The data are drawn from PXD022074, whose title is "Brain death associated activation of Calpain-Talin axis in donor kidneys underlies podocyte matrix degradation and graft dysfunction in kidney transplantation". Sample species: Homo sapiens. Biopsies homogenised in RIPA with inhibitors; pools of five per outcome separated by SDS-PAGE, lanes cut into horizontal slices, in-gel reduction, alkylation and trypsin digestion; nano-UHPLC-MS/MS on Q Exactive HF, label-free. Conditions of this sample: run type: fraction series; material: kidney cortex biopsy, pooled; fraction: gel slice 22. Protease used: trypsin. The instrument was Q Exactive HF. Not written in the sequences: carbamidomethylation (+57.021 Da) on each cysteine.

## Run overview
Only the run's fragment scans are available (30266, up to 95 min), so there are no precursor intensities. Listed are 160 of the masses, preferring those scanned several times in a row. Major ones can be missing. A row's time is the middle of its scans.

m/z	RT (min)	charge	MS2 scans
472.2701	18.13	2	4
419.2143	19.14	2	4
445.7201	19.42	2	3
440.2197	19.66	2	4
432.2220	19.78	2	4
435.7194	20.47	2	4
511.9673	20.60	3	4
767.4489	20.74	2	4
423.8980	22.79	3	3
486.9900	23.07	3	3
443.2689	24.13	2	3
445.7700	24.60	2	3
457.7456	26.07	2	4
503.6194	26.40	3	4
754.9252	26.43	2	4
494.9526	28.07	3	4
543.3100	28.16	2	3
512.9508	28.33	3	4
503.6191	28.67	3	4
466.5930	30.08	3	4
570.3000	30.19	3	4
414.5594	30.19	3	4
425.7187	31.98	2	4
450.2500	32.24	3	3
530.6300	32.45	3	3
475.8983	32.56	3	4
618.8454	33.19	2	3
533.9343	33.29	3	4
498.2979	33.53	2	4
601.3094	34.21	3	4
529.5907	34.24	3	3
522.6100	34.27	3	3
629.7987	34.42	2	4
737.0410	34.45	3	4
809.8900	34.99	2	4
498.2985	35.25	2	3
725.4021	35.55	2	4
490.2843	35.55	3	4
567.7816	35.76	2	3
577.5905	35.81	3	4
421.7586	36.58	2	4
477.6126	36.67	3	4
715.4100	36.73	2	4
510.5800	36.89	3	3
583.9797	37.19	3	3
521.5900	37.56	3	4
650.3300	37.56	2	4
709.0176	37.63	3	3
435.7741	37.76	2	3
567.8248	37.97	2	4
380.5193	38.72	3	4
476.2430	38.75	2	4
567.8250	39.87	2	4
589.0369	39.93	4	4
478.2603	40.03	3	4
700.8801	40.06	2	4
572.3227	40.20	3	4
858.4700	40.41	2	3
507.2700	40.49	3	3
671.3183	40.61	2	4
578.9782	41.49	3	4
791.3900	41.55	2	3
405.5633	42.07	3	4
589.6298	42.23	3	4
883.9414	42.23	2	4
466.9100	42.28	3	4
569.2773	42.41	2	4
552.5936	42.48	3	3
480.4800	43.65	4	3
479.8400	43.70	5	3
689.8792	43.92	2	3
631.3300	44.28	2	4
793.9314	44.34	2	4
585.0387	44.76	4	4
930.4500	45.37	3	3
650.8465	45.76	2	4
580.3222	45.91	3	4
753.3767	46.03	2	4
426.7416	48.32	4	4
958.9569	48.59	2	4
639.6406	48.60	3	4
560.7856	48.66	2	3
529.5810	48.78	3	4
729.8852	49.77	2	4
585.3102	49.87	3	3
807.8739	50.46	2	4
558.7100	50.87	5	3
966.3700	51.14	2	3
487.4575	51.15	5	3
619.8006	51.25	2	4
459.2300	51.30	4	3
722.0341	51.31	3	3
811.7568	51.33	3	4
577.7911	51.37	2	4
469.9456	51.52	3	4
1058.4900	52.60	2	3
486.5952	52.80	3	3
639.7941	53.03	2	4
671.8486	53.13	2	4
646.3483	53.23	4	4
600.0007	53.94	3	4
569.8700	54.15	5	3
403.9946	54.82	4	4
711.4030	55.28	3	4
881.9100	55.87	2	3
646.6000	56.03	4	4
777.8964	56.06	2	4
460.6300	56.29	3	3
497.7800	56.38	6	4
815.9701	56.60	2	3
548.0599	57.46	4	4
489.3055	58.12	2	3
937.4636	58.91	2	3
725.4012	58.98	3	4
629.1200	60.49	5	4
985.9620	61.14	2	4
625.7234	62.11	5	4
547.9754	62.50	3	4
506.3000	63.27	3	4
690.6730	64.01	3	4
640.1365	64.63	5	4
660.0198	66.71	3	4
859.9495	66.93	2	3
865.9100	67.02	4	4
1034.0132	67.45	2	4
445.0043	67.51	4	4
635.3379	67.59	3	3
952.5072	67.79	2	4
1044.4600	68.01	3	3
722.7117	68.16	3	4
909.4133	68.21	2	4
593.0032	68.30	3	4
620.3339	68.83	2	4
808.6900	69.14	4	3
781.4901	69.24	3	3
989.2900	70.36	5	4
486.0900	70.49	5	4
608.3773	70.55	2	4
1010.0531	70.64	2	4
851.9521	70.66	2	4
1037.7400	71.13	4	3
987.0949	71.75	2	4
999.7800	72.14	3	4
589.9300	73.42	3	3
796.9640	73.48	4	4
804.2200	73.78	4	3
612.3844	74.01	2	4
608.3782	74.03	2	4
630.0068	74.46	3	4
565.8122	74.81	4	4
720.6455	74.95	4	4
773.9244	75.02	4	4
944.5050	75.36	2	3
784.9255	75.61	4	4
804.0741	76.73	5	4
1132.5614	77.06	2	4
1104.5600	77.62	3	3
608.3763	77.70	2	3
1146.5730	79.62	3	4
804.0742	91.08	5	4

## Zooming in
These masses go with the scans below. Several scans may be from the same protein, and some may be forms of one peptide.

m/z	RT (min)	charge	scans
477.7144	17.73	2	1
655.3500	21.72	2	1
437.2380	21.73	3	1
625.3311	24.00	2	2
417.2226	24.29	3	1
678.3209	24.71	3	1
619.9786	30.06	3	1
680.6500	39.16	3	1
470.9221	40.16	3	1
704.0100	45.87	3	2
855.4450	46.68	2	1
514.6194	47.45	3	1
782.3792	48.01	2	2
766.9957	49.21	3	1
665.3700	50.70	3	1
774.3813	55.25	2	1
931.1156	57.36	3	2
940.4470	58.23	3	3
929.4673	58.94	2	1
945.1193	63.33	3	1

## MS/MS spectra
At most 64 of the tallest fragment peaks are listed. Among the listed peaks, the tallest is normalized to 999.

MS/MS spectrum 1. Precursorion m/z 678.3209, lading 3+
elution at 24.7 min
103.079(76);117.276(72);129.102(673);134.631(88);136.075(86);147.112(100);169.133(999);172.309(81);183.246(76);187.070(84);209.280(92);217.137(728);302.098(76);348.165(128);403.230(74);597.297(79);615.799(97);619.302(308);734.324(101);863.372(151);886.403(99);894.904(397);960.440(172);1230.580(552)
Putative peptide: LMGEDEKPAAKEN(deam)SEGAGAK
Estimated confidence: 0.90
Other contenders: none
Protein: Prefoldin subunit 2 (PFDN2, Q9UHV9)
Annotated peaks: 129.102 [y1-H2O]; 147.112 [y1]; 187.070 [int GE]; 217.137 [a2]; 302.098 [int GED]; 403.230 [y5]; 615.799 [y13 2+]; 619.302 [y7]; 734.324 [y8]; 863.372 [y9]; 886.403 [y18-NH3 2+]; 894.904 [y18 2+]; 960.440 [y19 2+]; 1230.580 [y13]

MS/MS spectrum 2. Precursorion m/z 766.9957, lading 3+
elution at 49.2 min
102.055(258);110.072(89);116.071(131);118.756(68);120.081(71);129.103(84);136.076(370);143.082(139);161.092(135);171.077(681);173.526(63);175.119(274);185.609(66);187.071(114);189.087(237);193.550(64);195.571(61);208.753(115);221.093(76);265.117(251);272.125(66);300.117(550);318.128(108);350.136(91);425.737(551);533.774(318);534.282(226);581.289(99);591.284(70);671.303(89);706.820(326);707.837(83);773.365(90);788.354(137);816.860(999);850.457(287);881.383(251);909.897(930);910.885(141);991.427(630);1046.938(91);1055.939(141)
Putative peptide: STEYGEGYACDTDLRGWYR
Estimated confidence: 0.99
Other contenders: none
Protein: Uromodulin (UMOD, P07911)
Annotated peaks: 102.055 [immonium E]; 136.076 [immonium Y]; 161.092 [a2]; 171.077 [b2-H2O]; 175.119 [y1]; 187.071 [int GE]; 189.087 [b2]; 221.093 [int YG]; 300.117 [b3-H2O]; 318.128 [b3]; 350.136 [int EYG]; 425.737 [y6 2+]; 533.774 [y8 2+]; 591.284 [y9 2+]; 671.303 [y10 2+]; 706.820 [y11 2+]; 788.354 [y12 2+]; 816.860 [y13 2+]; 850.457 [y6]; 881.383 [y14 2+]; 909.897 [y15 2+]; 991.427 [y16 2+]; 1046.938 [y17-H2O 2+]; 1055.939 [y17 2+]

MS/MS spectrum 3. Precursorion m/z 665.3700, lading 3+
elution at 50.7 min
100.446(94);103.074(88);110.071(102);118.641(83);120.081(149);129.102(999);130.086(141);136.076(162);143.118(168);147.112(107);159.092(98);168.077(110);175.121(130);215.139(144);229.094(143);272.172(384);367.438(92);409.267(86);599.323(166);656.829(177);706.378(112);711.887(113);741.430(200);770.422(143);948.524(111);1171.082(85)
Putative peptide: GNGLIKVN(deam)GRPLEMIEPR
Estimated confidence: 0.90
Other contenders: none
Protein: Small ribosomal subunit protein uS9 (RPS16, P62249)
Annotated peaks: 175.121 [y1]; 229.094 [b3]; 272.172 [y2]; 599.323 [y10 2+]; 656.829 [y11 2+]; 706.378 [y12 2+]; 770.422 [y13 2+]

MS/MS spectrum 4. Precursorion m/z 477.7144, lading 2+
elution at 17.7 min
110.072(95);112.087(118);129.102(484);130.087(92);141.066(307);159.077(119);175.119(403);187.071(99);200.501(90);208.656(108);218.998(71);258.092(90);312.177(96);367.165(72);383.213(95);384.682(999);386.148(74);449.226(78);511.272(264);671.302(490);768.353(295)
Putative peptide: ADPCQAHR
Estimated confidence: 0.99
Other contenders: none
Protein: Uromodulin (UMOD, P07911)
Annotated peaks: 110.072 [immonium H]; 112.087 [immonium R-NH3]; 159.077 [a2]; 175.119 [y1]; 187.071 [b2]; 258.092 [int PC]; 312.177 [y2]; 383.213 [y3]; 384.682 [y6 2+]; 386.148 [int PCQ]; 511.272 [y4]; 671.302 [y5]; 768.353 [y6]

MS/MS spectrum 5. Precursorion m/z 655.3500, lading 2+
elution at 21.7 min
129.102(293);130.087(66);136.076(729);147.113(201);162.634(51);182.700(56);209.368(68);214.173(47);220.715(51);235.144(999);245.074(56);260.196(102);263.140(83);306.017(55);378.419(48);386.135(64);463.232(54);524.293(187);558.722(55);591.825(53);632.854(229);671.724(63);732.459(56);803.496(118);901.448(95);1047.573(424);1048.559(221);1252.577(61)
Putative peptide: YVDEASKKEIK
Estimated confidence: 0.90
Other contenders: none
Protein: Small ribosomal subunit protein uS9 (RPS16, P62249)
Annotated peaks: 129.102 [y1-H2O]; 130.087 [y1-NH3]; 136.076 [immonium Y]; 147.113 [y1]; 235.144 [a2]; 260.196 [y2]; 263.140 [b2]; 524.293 [y9 2+]; 732.459 [y6]; 803.496 [y7]; 1047.573 [y9]

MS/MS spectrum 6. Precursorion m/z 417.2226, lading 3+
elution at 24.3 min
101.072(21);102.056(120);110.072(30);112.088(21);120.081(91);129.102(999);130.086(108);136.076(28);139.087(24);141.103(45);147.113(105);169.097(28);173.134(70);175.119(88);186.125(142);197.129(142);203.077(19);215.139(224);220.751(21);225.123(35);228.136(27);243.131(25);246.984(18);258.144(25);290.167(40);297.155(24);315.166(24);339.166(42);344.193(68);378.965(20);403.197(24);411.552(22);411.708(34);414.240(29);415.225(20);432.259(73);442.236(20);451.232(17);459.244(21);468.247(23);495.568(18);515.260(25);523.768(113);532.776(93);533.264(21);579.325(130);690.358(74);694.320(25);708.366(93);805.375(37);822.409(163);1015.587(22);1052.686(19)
Putative peptide: GKELNEFREK
Estimated confidence: 0.99
Other contenders: none
Protein: Prefoldin subunit 2 (PFDN2, Q9UHV9)
Annotated peaks: 102.056 [immonium E]; 112.088 [immonium R-NH3]; 120.081 [immonium F]; 129.102 [y1-H2O]; 130.086 [y1-NH3]; 147.113 [y1]; 169.097 [b2-NH3]; 186.125 [b2]; 228.136 [int LN]; 258.144 [y2-H2O]; 290.167 [y4 2+]; 297.155 [b3-H2O]; 315.166 [b3]; 403.197 [y6-NH3 2+]; 411.552 [precursor-NH3 3+]; 411.708 [y6 2+]; 414.240 [y3-H2O]; 415.225 [y3-NH3]; 432.259 [y3]; 459.244 [y7-H2O 2+]; 468.247 [y7 2+]; 523.768 [y8-H2O 2+]; 532.776 [y8 2+]; 579.325 [y4]; 690.358 [y5-H2O]; 708.366 [y5]; 805.375 [y6-NH3]; 822.409 [y6]

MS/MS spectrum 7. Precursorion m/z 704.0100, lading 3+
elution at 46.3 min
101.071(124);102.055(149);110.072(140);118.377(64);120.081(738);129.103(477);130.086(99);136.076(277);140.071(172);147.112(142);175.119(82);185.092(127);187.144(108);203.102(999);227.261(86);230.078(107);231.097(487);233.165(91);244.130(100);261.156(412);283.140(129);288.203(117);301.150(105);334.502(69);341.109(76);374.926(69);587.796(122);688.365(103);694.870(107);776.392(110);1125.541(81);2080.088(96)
Putative peptide: TEGDGVYTLNN(deam)EKQWINK
Estimated confidence: 0.45
Other contenders: TEGDGVYTLN(deam)NEKQWINK 0.40
These differ only in where the modification sits.
Protein: Haptoglobin (HP, P00738)
Annotated peaks (best match): 101.071 [immonium Q]; 102.055 [immonium E]; 129.103 [y1-H2O]; 130.086 [y1-NH3]; 136.076 [immonium Y]; 147.112 [y1]; 203.102 [a2]; 230.078 [int NN(deam)]; 231.097 [b2]; 244.130 [y2-NH3]; 261.156 [y2]; 587.796 [y9 2+]; 776.392 [y12 2+]

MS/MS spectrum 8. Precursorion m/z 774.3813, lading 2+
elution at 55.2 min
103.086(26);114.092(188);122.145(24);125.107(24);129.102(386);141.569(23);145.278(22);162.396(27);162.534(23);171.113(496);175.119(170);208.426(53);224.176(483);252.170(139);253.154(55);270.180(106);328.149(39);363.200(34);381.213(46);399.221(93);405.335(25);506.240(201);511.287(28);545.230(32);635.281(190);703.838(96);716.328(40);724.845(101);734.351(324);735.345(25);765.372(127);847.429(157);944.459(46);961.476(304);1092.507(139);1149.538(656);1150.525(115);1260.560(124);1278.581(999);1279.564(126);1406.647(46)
Putative peptide: (ac)-VKEGMNIVEAMER
Estimated confidence: 0.80
Other contenders: VK(ac)EGMNIVEAMER 0.10
These differ only in where the modification sits.
Protein: Peptidyl-prolyl cis-trans isomerase A (PPIA, P62937)
Annotated peaks (best match): 114.092 [a1]; 175.119 [y1]; 252.170 [b2-H2O]; 253.154 [b2-NH3]; 270.180 [b2]; 381.213 [b3-H2O]; 399.221 [b3]; 506.240 [y4]; 635.281 [y5]; 703.838 [y12 2+]; 716.328 [y6-H2O]; 734.351 [y6]; 765.372 [precursor-H2O 2+]; 847.429 [y7]; 944.459 [y8-NH3]; 961.476 [y8]; 1092.507 [y9]; 1149.538 [y10]; 1260.560 [y11-H2O]; 1278.581 [y11]

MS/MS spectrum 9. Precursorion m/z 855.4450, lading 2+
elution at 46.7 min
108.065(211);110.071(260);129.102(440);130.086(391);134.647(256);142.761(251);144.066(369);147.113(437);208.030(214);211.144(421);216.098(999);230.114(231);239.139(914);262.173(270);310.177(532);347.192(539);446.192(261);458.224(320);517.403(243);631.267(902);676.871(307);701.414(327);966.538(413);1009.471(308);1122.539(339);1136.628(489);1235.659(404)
Putative peptide: (ac)-TSQSQGIHQLLQAEK
Estimated confidence: 0.99
Other contenders: none
Protein: V-type proton ATPase subunit G 3 (ATP6V1G3, Q96LB4)
Annotated peaks: 110.071 [immonium H]; 129.102 [y1-H2O]; 130.086 [y1-NH3]; 144.066 [b1]; 147.113 [y1]; 216.098 [int SQ]; 347.192 [y3]; 446.192 [b4]; 458.224 [y4-NH3]; 631.267 [b6]; 701.414 [y6]; 966.538 [y8]; 1009.471 [b9]; 1122.539 [b10]; 1136.628 [y10]; 1235.659 [b11]

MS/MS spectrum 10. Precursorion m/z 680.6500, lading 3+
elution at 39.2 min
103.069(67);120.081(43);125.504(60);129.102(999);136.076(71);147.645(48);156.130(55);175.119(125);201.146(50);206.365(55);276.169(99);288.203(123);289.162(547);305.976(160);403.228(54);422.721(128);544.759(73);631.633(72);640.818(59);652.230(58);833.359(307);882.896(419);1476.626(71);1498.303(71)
Putative peptide: FKVGEEFDEDNRGLDNR
Estimated confidence: 0.90
Other contenders: none
Protein: Retinoid-binding protein 7 (RBP7, Q96R05)
Annotated peaks: 120.081 [immonium F]; 175.119 [y1]; 276.169 [b2]; 289.162 [y2]; 422.721 [y7 2+]; 544.759 [y9 2+]; 631.633 [y16 3+]; 833.359 [y14 2+]; 882.896 [y15 2+]

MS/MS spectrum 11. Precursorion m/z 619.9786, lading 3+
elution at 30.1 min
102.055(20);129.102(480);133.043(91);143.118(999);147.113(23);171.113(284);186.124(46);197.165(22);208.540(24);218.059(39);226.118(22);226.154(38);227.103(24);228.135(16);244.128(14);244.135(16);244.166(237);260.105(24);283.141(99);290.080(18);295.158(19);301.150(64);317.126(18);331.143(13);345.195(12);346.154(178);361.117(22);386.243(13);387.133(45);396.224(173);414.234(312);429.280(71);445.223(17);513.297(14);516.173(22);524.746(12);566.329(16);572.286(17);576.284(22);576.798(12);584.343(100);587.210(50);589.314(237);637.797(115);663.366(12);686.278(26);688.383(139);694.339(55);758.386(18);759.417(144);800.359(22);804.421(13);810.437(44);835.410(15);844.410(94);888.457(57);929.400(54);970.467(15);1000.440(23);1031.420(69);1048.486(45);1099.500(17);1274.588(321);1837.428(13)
Putative peptide: AVGDKLPECEAVCGKPK
Estimated confidence: 0.99
Other contenders: none
Protein: Haptoglobin (HP, P00738) (or a close relative)
Annotated peaks: 102.055 [immonium E]; 129.102 [y1-H2O]; 133.043 [immonium C(cam)]; 143.118 [a2]; 147.113 [y1]; 171.113 [b2]; 186.124 [int GK]; 218.059 [int CG]; 226.154 [y2-H2O]; 227.103 [int PE]; 228.135 [b3]; 244.128 [int DK]; 244.166 [y2]; 260.105 [int VC]; 290.080 [int EC]; 295.158 [y5 2+]; 301.150 [int GDK]; 317.126 [int VCG]; 331.143 [int AVC]; 346.154 [int CGK]; 361.117 [int CEA]; 387.133 [int PEC]; 414.234 [int GDKL]; 429.280 [y4]; 445.223 [int VCGK]; 516.173 [int PECE]; 524.746 [y9 2+]; 566.329 [b6-H2O]; 572.286 [y5-NH3]; 584.343 [b6]; 587.210 [int PECEA]; 589.314 [y5]; 637.797 [y11 2+]; 686.278 [int PECEAV]; 688.383 [y6]; 694.339 [y12 2+]; 758.386 [y13 2+]; 759.417 [y7]; 810.437 [b8]; 835.410 [y15-H2O 2+]; 844.410 [y15 2+]; 888.457 [y8]; 970.467 [b9]; 1048.486 [y9]; 1099.500 [b10]; 1274.588 [y11]

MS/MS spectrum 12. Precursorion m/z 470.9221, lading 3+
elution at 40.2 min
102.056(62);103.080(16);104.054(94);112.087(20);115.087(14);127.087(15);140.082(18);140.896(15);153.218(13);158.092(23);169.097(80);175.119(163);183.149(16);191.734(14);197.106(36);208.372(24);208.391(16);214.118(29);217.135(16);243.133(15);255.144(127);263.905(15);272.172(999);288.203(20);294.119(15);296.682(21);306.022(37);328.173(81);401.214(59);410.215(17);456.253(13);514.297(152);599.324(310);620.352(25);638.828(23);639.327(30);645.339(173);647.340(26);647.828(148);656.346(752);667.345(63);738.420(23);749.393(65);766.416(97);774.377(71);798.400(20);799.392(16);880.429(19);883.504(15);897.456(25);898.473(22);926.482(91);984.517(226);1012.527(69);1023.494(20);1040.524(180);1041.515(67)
Compared with scan 3, the neutral mass is about 583.34 Da lighter. The peaks in common include scan 3's y1, y2 and y10 2+.
Putative peptide: VNGRPLEMIEPR
Estimated confidence: 0.99
Other contenders: none
Protein: Small ribosomal subunit protein uS9 (RPS16, P62249)
Annotated peaks: 102.056 [immonium E]; 104.054 [immonium M]; 112.087 [immonium R-NH3]; 158.092 [y1-NH3]; 175.119 [y1]; 214.118 [b2]; 243.133 [int LE]; 255.144 [y2-NH3]; 272.172 [y2]; 328.173 [int NGR]; 401.214 [y3]; 410.215 [b4-NH3]; 514.297 [y4]; 599.324 [y10 2+]; 620.352 [b6-NH3]; 645.339 [y5]; 647.340 [y11-H2O 2+]; 647.828 [y11-NH3 2+]; 656.346 [y11 2+]; 738.420 [a7]; 749.393 [b7-NH3]; 766.416 [b7]; 774.377 [y6]; 880.429 [b8-NH3]; 897.456 [b8]; 984.517 [y8]

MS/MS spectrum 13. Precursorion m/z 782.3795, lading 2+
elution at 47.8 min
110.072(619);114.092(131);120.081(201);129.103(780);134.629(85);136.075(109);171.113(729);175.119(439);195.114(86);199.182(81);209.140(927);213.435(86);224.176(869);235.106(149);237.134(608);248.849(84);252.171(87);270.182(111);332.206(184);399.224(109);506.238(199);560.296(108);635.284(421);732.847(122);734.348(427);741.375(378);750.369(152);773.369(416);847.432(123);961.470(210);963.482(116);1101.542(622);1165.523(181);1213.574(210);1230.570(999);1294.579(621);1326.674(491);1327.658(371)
Putative peptide: (ac)-VKEGM(ox)NIVEAMER
Estimated confidence: 0.80
Other contenders: VK(ac)EGM(ox)NIVEAMER 0.05
These differ only in where the modification sits.
Protein: Peptidyl-prolyl cis-trans isomerase A (PPIA, P62937)
Annotated peaks (best match): 114.092 [a1]; 175.119 [y1]; 252.171 [b2-H2O]; 270.182 [b2]; 399.224 [b3]; 506.238 [y4]; 635.284 [y5]; 734.348 [y6]; 773.369 [precursor-H2O 2+]; 847.432 [y7]; 961.470 [y8]; 1165.523 [y10]; 1230.570 [y11-CH4SO]; 1294.579 [y11]

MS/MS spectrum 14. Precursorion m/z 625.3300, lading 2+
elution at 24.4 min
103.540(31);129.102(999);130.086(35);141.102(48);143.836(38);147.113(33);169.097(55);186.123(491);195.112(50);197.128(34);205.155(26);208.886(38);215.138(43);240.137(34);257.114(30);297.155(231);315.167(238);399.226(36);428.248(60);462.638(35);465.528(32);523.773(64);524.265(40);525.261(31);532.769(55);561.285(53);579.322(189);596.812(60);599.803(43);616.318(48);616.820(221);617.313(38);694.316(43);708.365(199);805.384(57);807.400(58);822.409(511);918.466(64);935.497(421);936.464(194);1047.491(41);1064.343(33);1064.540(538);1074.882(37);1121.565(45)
Same neutral mass as scan 6, in a different charge state and at about the same time. The peaks in common include that scan's b2, b3, y1, y4, y5, y6 and y8 2+.
Putative peptide: GKELNEFREK
Estimated confidence: 0.99
Other contenders: none
Protein: Prefoldin subunit 2 (PFDN2, Q9UHV9)
Annotated peaks: 129.102 [y1-H2O]; 130.086 [y1-NH3]; 147.113 [y1]; 169.097 [b2-NH3]; 186.123 [b2]; 297.155 [b3-H2O]; 315.167 [b3]; 428.248 [b4]; 523.773 [y8-H2O 2+]; 524.265 [y8-NH3 2+]; 525.261 [b5-NH3]; 532.769 [y8 2+]; 579.322 [y4]; 596.812 [y9 2+]; 616.318 [precursor-H2O 2+]; 616.820 [precursor-NH3 2+]; 708.365 [y5]; 805.384 [y6-NH3]; 822.409 [y6]; 918.466 [y7-NH3]; 935.497 [y7]; 1047.491 [y8-NH3]; 1064.540 [y8]

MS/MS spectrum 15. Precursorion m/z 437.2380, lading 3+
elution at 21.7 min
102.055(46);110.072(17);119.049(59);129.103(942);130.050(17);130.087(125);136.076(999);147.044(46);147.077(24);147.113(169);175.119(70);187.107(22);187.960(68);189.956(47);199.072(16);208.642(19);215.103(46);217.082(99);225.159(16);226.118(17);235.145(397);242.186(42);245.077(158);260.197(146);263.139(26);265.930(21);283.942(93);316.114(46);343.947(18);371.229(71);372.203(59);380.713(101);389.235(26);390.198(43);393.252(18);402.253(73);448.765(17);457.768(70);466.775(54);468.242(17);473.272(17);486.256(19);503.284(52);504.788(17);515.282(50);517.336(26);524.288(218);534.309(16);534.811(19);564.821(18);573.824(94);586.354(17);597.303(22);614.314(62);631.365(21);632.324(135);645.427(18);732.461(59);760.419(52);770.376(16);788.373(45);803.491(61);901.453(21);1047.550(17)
The same neutral mass as scan 5, at another charge and at about the same time. Recurring here: that scan's b2, y1, y2, y6, y7 and y9 2+.
Putative peptide: YVDEASKKEIK
Estimated confidence: 0.99
Other contenders: none
Protein: Small ribosomal subunit protein uS9 (RPS16, P62249)
Annotated peaks: 102.055 [immonium E]; 129.103 [y1-H2O]; 130.087 [y1-NH3]; 136.076 [immonium Y]; 147.113 [y1]; 187.107 [int VD-CO]; 215.103 [int VD]; 217.082 [int DE-CO]; 235.145 [a2]; 242.186 [y2-H2O]; 245.077 [int DE]; 260.197 [y2]; 263.139 [b2]; 316.114 [int DEA]; 371.229 [y3-H2O]; 389.235 [y3]; 393.252 [y7-H2O 2+]; 402.253 [y7 2+]; 457.768 [y8-H2O 2+]; 466.775 [y8 2+]; 473.272 [int SKKE]; 515.282 [y9-H2O 2+]; 517.336 [y4]; 524.288 [y9 2+]; 564.821 [y10-H2O 2+]; 573.824 [y10 2+]; 645.427 [y5]; 732.461 [y6]; 803.491 [y7]

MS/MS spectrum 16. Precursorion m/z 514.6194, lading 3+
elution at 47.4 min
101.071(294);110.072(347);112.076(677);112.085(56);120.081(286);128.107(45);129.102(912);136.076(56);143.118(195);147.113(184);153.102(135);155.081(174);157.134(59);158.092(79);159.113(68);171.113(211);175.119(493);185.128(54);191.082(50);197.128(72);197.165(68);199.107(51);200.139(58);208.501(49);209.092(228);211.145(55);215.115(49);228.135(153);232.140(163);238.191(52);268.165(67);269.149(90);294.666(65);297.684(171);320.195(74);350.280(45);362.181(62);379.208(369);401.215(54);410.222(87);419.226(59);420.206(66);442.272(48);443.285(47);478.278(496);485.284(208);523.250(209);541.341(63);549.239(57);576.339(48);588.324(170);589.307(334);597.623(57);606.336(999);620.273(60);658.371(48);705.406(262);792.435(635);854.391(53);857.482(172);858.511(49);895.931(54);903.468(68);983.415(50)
Putative peptide: (ac)-PSKGPLQSVQVFGR
Estimated confidence: 0.99
Other contenders: none
Protein: Small ribosomal subunit protein uS9 (RPS16, P62249)
Annotated peaks: 101.071 [immonium Q]; 112.076 [a1]; 120.081 [immonium F]; 155.081 [int GP]; 158.092 [y1-NH3]; 175.119 [y1]; 199.107 [a2]; 200.139 [int VQ-CO]; 209.092 [b2-H2O]; 211.145 [int PL]; 215.115 [y2-NH3]; 228.135 [int VQ]; 232.140 [y2]; 268.165 [int GPL]; 362.181 [y3-NH3]; 379.208 [y3]; 410.222 [b8-H2O 2+]; 419.226 [b8 2+]; 478.278 [y4]; 589.307 [y5-NH3]; 606.336 [y5]; 658.371 [y12 2+]; 705.406 [y6]; 792.435 [y7]; 903.468 [y8-NH3]

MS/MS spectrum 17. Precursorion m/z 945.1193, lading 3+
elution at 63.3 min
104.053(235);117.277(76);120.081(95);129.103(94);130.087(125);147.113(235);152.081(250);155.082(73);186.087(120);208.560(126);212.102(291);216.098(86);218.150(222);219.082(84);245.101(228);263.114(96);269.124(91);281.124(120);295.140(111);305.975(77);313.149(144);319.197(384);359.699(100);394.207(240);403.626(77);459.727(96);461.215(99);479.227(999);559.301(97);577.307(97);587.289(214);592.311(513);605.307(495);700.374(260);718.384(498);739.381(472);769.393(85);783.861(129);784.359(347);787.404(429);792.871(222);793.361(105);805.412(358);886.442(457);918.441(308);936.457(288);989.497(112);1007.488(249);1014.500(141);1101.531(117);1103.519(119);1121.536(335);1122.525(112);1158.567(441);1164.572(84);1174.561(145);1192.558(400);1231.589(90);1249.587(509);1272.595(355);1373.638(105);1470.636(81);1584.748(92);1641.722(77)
Putative peptide: (ac)-HTGPGILSMANAGPNTNGSQFFICTAK
Estimated confidence: 0.80
Other contenders: none
Protein: Peptidyl-prolyl cis-trans isomerase A (PPIA, P62937), if the peptide is right
Annotated peaks: 104.053 [immonium M]; 120.081 [immonium F]; 129.103 [y1-H2O]; 130.087 [y1-NH3]; 147.113 [y1]; 152.081 [a1]; 155.082 [int GP]; 186.087 [int AN]; 212.102 [int PN]; 216.098 [int NT]; 218.150 [y2]; 263.114 [b2-H2O]; 269.124 [int GPN]; 281.124 [b2]; 295.140 [int FF]; 313.149 [int PNT]; 319.197 [y3]; 359.699 [b7 2+]; 394.207 [b8-H2O 2+]; 459.727 [b9-H2O 2+]; 461.215 [y4-H2O]; 479.227 [y4]; 577.307 [a6]; 587.289 [b6-H2O]; 592.311 [y5]; 605.307 [b6]; 700.374 [b7-H2O]; 718.384 [b7]; 739.381 [y6]; 783.861 [y14-H2O 2+]; 784.359 [y14-NH3 2+]; 787.404 [b8-H2O]; 792.871 [y14 2+]; 805.412 [b8]; 886.442 [y7]; 918.441 [b9-H2O]; 936.457 [b9]; 989.497 [b10-H2O]; 1007.488 [b10]; 1014.500 [y8]; 1101.531 [y9]; 1103.519 [b11-H2O]; 1121.536 [b11]; 1158.567 [y10]; 1164.572 [a12]; 1174.561 [b12-H2O]; 1192.558 [b12]; 1231.589 [b13-H2O]; 1249.587 [b13]; 1272.595 [y11]; 1373.638 [y12]; 1584.748 [y14]

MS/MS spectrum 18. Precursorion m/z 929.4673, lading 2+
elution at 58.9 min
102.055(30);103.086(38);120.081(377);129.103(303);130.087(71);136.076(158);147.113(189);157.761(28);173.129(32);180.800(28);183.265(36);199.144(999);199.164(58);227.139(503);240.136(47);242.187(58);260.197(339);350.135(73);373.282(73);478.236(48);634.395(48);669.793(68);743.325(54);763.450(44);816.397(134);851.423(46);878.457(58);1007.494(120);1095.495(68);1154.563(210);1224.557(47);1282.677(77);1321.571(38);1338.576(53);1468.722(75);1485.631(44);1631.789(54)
Putative peptide: (+26)-SIYGEKFEDENFILK
Estimated confidence: 0.70
Other contenders: none
Protein: Peptidyl-prolyl cis-trans isomerase A (PPIA, P62937), if the peptide is right
Annotated peaks: 102.055 [immonium E]; 120.081 [immonium F]; 129.103 [y1-H2O]; 130.087 [y1-NH3]; 136.076 [immonium Y]; 147.113 [y1]; 199.144 [a2]; 227.139 [b2]; 242.187 [y2-H2O]; 260.197 [y2]; 350.135 [int YGE]; 373.282 [y3]; 634.395 [y5]; 669.793 [b11 2+]; 743.325 [b12 2+]; 763.450 [y6]; 816.397 [y13 2+]; 851.423 [b7]; 878.457 [y7]; 1007.494 [y8]; 1095.495 [b9]; 1154.563 [y9]; 1224.557 [b10]; 1282.677 [y10]; 1321.571 [b11-NH3]; 1338.576 [b11]; 1468.722 [y12]; 1485.631 [b12]; 1631.789 [y13]

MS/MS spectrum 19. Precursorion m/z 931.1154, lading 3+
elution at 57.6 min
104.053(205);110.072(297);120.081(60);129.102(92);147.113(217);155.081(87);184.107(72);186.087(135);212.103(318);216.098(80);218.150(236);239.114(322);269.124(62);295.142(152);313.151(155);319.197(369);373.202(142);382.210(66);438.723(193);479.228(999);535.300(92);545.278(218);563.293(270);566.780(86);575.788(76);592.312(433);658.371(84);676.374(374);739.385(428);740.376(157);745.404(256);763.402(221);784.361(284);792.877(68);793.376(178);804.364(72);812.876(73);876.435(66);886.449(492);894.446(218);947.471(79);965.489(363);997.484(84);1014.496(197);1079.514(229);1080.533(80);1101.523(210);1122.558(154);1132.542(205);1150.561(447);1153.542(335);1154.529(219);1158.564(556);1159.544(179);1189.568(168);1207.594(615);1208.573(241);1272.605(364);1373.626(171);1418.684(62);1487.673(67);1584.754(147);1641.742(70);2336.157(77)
Putative peptide: HTGPGILSMANAGPNTNGSQFFICTAK
Estimated confidence: 0.99
Other contenders: none
Protein: Peptidyl-prolyl cis-trans isomerase A (PPIA, P62937)
Annotated peaks: 104.053 [immonium M]; 110.072 [immonium H]; 120.081 [immonium F]; 129.102 [y1-H2O]; 147.113 [y1]; 155.081 [int GP]; 184.107 [int PN-CO]; 186.087 [int AN]; 212.103 [int PN]; 216.098 [int NT]; 218.150 [y2]; 239.114 [b2]; 269.124 [int GPN]; 295.142 [int FF]; 313.151 [int PNT]; 319.197 [y3]; 373.202 [b8-H2O 2+]; 382.210 [b8 2+]; 438.723 [b9-H2O 2+]; 479.228 [y4]; 535.300 [a6]; 545.278 [b6-H2O]; 563.293 [b6]; 566.780 [b12-H2O 2+]; 575.788 [b12 2+]; 592.312 [y5]; 658.371 [b7-H2O]; 676.374 [b7]; 739.385 [y6]; 745.404 [b8-H2O]; 763.402 [b8]; 784.361 [y14-NH3 2+]; 792.877 [y14 2+]; 812.876 [y15-NH3 2+]; 876.435 [b9-H2O]; 886.449 [y7]; 894.446 [b9]; 947.471 [b10-H2O]; 965.489 [b10]; 997.484 [y8-NH3]; 1014.496 [y8]; 1079.514 [b11]; 1101.523 [y9]; 1132.542 [b12-H2O]; 1150.561 [b12]; 1158.564 [y10]; 1189.568 [b13-H2O]; 1207.594 [b13]; 1272.605 [y11]; 1373.626 [y12]; 1418.684 [b15]; 1487.673 [y13]; 1584.754 [y14]; 1641.742 [y15]

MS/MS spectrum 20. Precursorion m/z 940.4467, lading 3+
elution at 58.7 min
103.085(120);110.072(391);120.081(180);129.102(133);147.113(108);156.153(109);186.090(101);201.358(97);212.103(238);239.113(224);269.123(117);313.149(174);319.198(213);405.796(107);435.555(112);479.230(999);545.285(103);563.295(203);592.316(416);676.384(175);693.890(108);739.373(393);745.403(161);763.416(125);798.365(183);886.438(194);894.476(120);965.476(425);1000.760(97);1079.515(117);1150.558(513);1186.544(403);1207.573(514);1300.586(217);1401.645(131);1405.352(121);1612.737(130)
Against scan 19, the neutral mass is about 27.99 Da heavier. The peaks in common include that scan's b12, b13, y1, y3, y4, y5, y6 and y7. Shifted by that mass: that scan's y10 to 1186.544, y11 to 1300.586, y12 to 1401.645, y14 to 1612.737.
Putative peptide: HTGPGILSMANAGPNTNGS(fo)QFFICTAK
Estimated confidence: 0.85
Other contenders: none
Protein: Peptidyl-prolyl cis-trans isomerase A (PPIA, P62937)
Annotated peaks: 110.072 [immonium H]; 120.081 [immonium F]; 129.102 [y1-H2O]; 147.113 [y1]; 212.103 [int PN]; 239.113 [b2]; 269.123 [int GPN]; 313.149 [int PNT]; 319.198 [y3]; 479.230 [y4]; 545.285 [b6-H2O]; 563.295 [b6]; 592.316 [y5]; 676.384 [b7]; 739.373 [y6]; 745.403 [b8-H2O]; 763.416 [b8]; 798.365 [y14-NH3 2+]; 886.438 [y7]; 965.476 [b10]; 1079.515 [b11]; 1150.558 [b12]; 1186.544 [y10]; 1207.573 [b13]; 1300.586 [y11]; 1401.645 [y12]; 1612.737 [y14]

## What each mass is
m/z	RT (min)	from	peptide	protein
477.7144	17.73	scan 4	ADPCQAHR	UMOD
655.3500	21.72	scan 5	YVDEASKKEIK	RPS16
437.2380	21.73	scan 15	YVDEASKKEIK	RPS16
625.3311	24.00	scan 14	GKELNEFREK	PFDN2
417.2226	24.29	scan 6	GKELNEFREK	PFDN2
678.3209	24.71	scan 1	LMGEDEKPAAKEN(deam)SEGAGAK	PFDN2
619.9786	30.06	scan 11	AVGDKLPECEAVCGKPK	HP (or a close relative)
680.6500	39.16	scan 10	FKVGEEFDEDNRGLDNR	RBP7
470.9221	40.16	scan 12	VNGRPLEMIEPR	RPS16
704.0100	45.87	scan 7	TEGDGVYTLNN(deam)EKQWINK (site uncertain)	HP
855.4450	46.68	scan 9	(ac)-TSQSQGIHQLLQAEK	ATP6V1G3
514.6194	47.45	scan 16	(ac)-PSKGPLQSVQVFGR	RPS16
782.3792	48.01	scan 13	(ac)-VKEGM(ox)NIVEAMER (site uncertain)	PPIA
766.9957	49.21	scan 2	STEYGEGYACDTDLRGWYR	UMOD
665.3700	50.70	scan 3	GNGLIKVN(deam)GRPLEMIEPR	RPS16
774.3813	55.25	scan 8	(ac)-VKEGMNIVEAMER (site uncertain)	PPIA
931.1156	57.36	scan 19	HTGPGILSMANAGPNTNGSQFFICTAK	PPIA
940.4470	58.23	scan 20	HTGPGILSMANAGPNTNGS(fo)QFFICTAK	PPIA
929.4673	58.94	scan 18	(+26)-SIYGEKFEDENFILK (uncertain)	PPIA, if the peptide is right
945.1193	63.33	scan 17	(ac)-HTGPGILSMANAGPNTNGSQFFICTAK (uncertain)	PPIA, if the peptide is right

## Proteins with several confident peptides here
- Scans 1, 6 and 14: 2 peptides of Prefoldin subunit 2 (PFDN2, Q9UHV9). These scans cover residues 112-121 and 126-145 of its 154 residues.
- Scans 2 and 4: 2 peptides of Uromodulin (UMOD, P07911). These scans cover residues 171-178 and 186-204 of its 640 residues.
- Scans 3, 5, 12, 15 and 16: 4 peptides of Small ribosomal subunit protein uS9 (RPS16, P62249). These scans cover residues 2-15, 28-45 and 99-109 of its 146 residues.
- Scans 7 and 11: 2 peptides of Haptoglobin (HP, P00738). These scans cover residues 119-153 of its 406 residues. 1 of the peptides could also come from a close relative.
- Scans 8, 13, 19 and 20: 2 peptides of Peptidyl-prolyl cis-trans isomerase A (PPIA, P62937). These scans cover residues 92-118 and 132-144 of its 165 residues. Scans 17 and 18 may belong here too.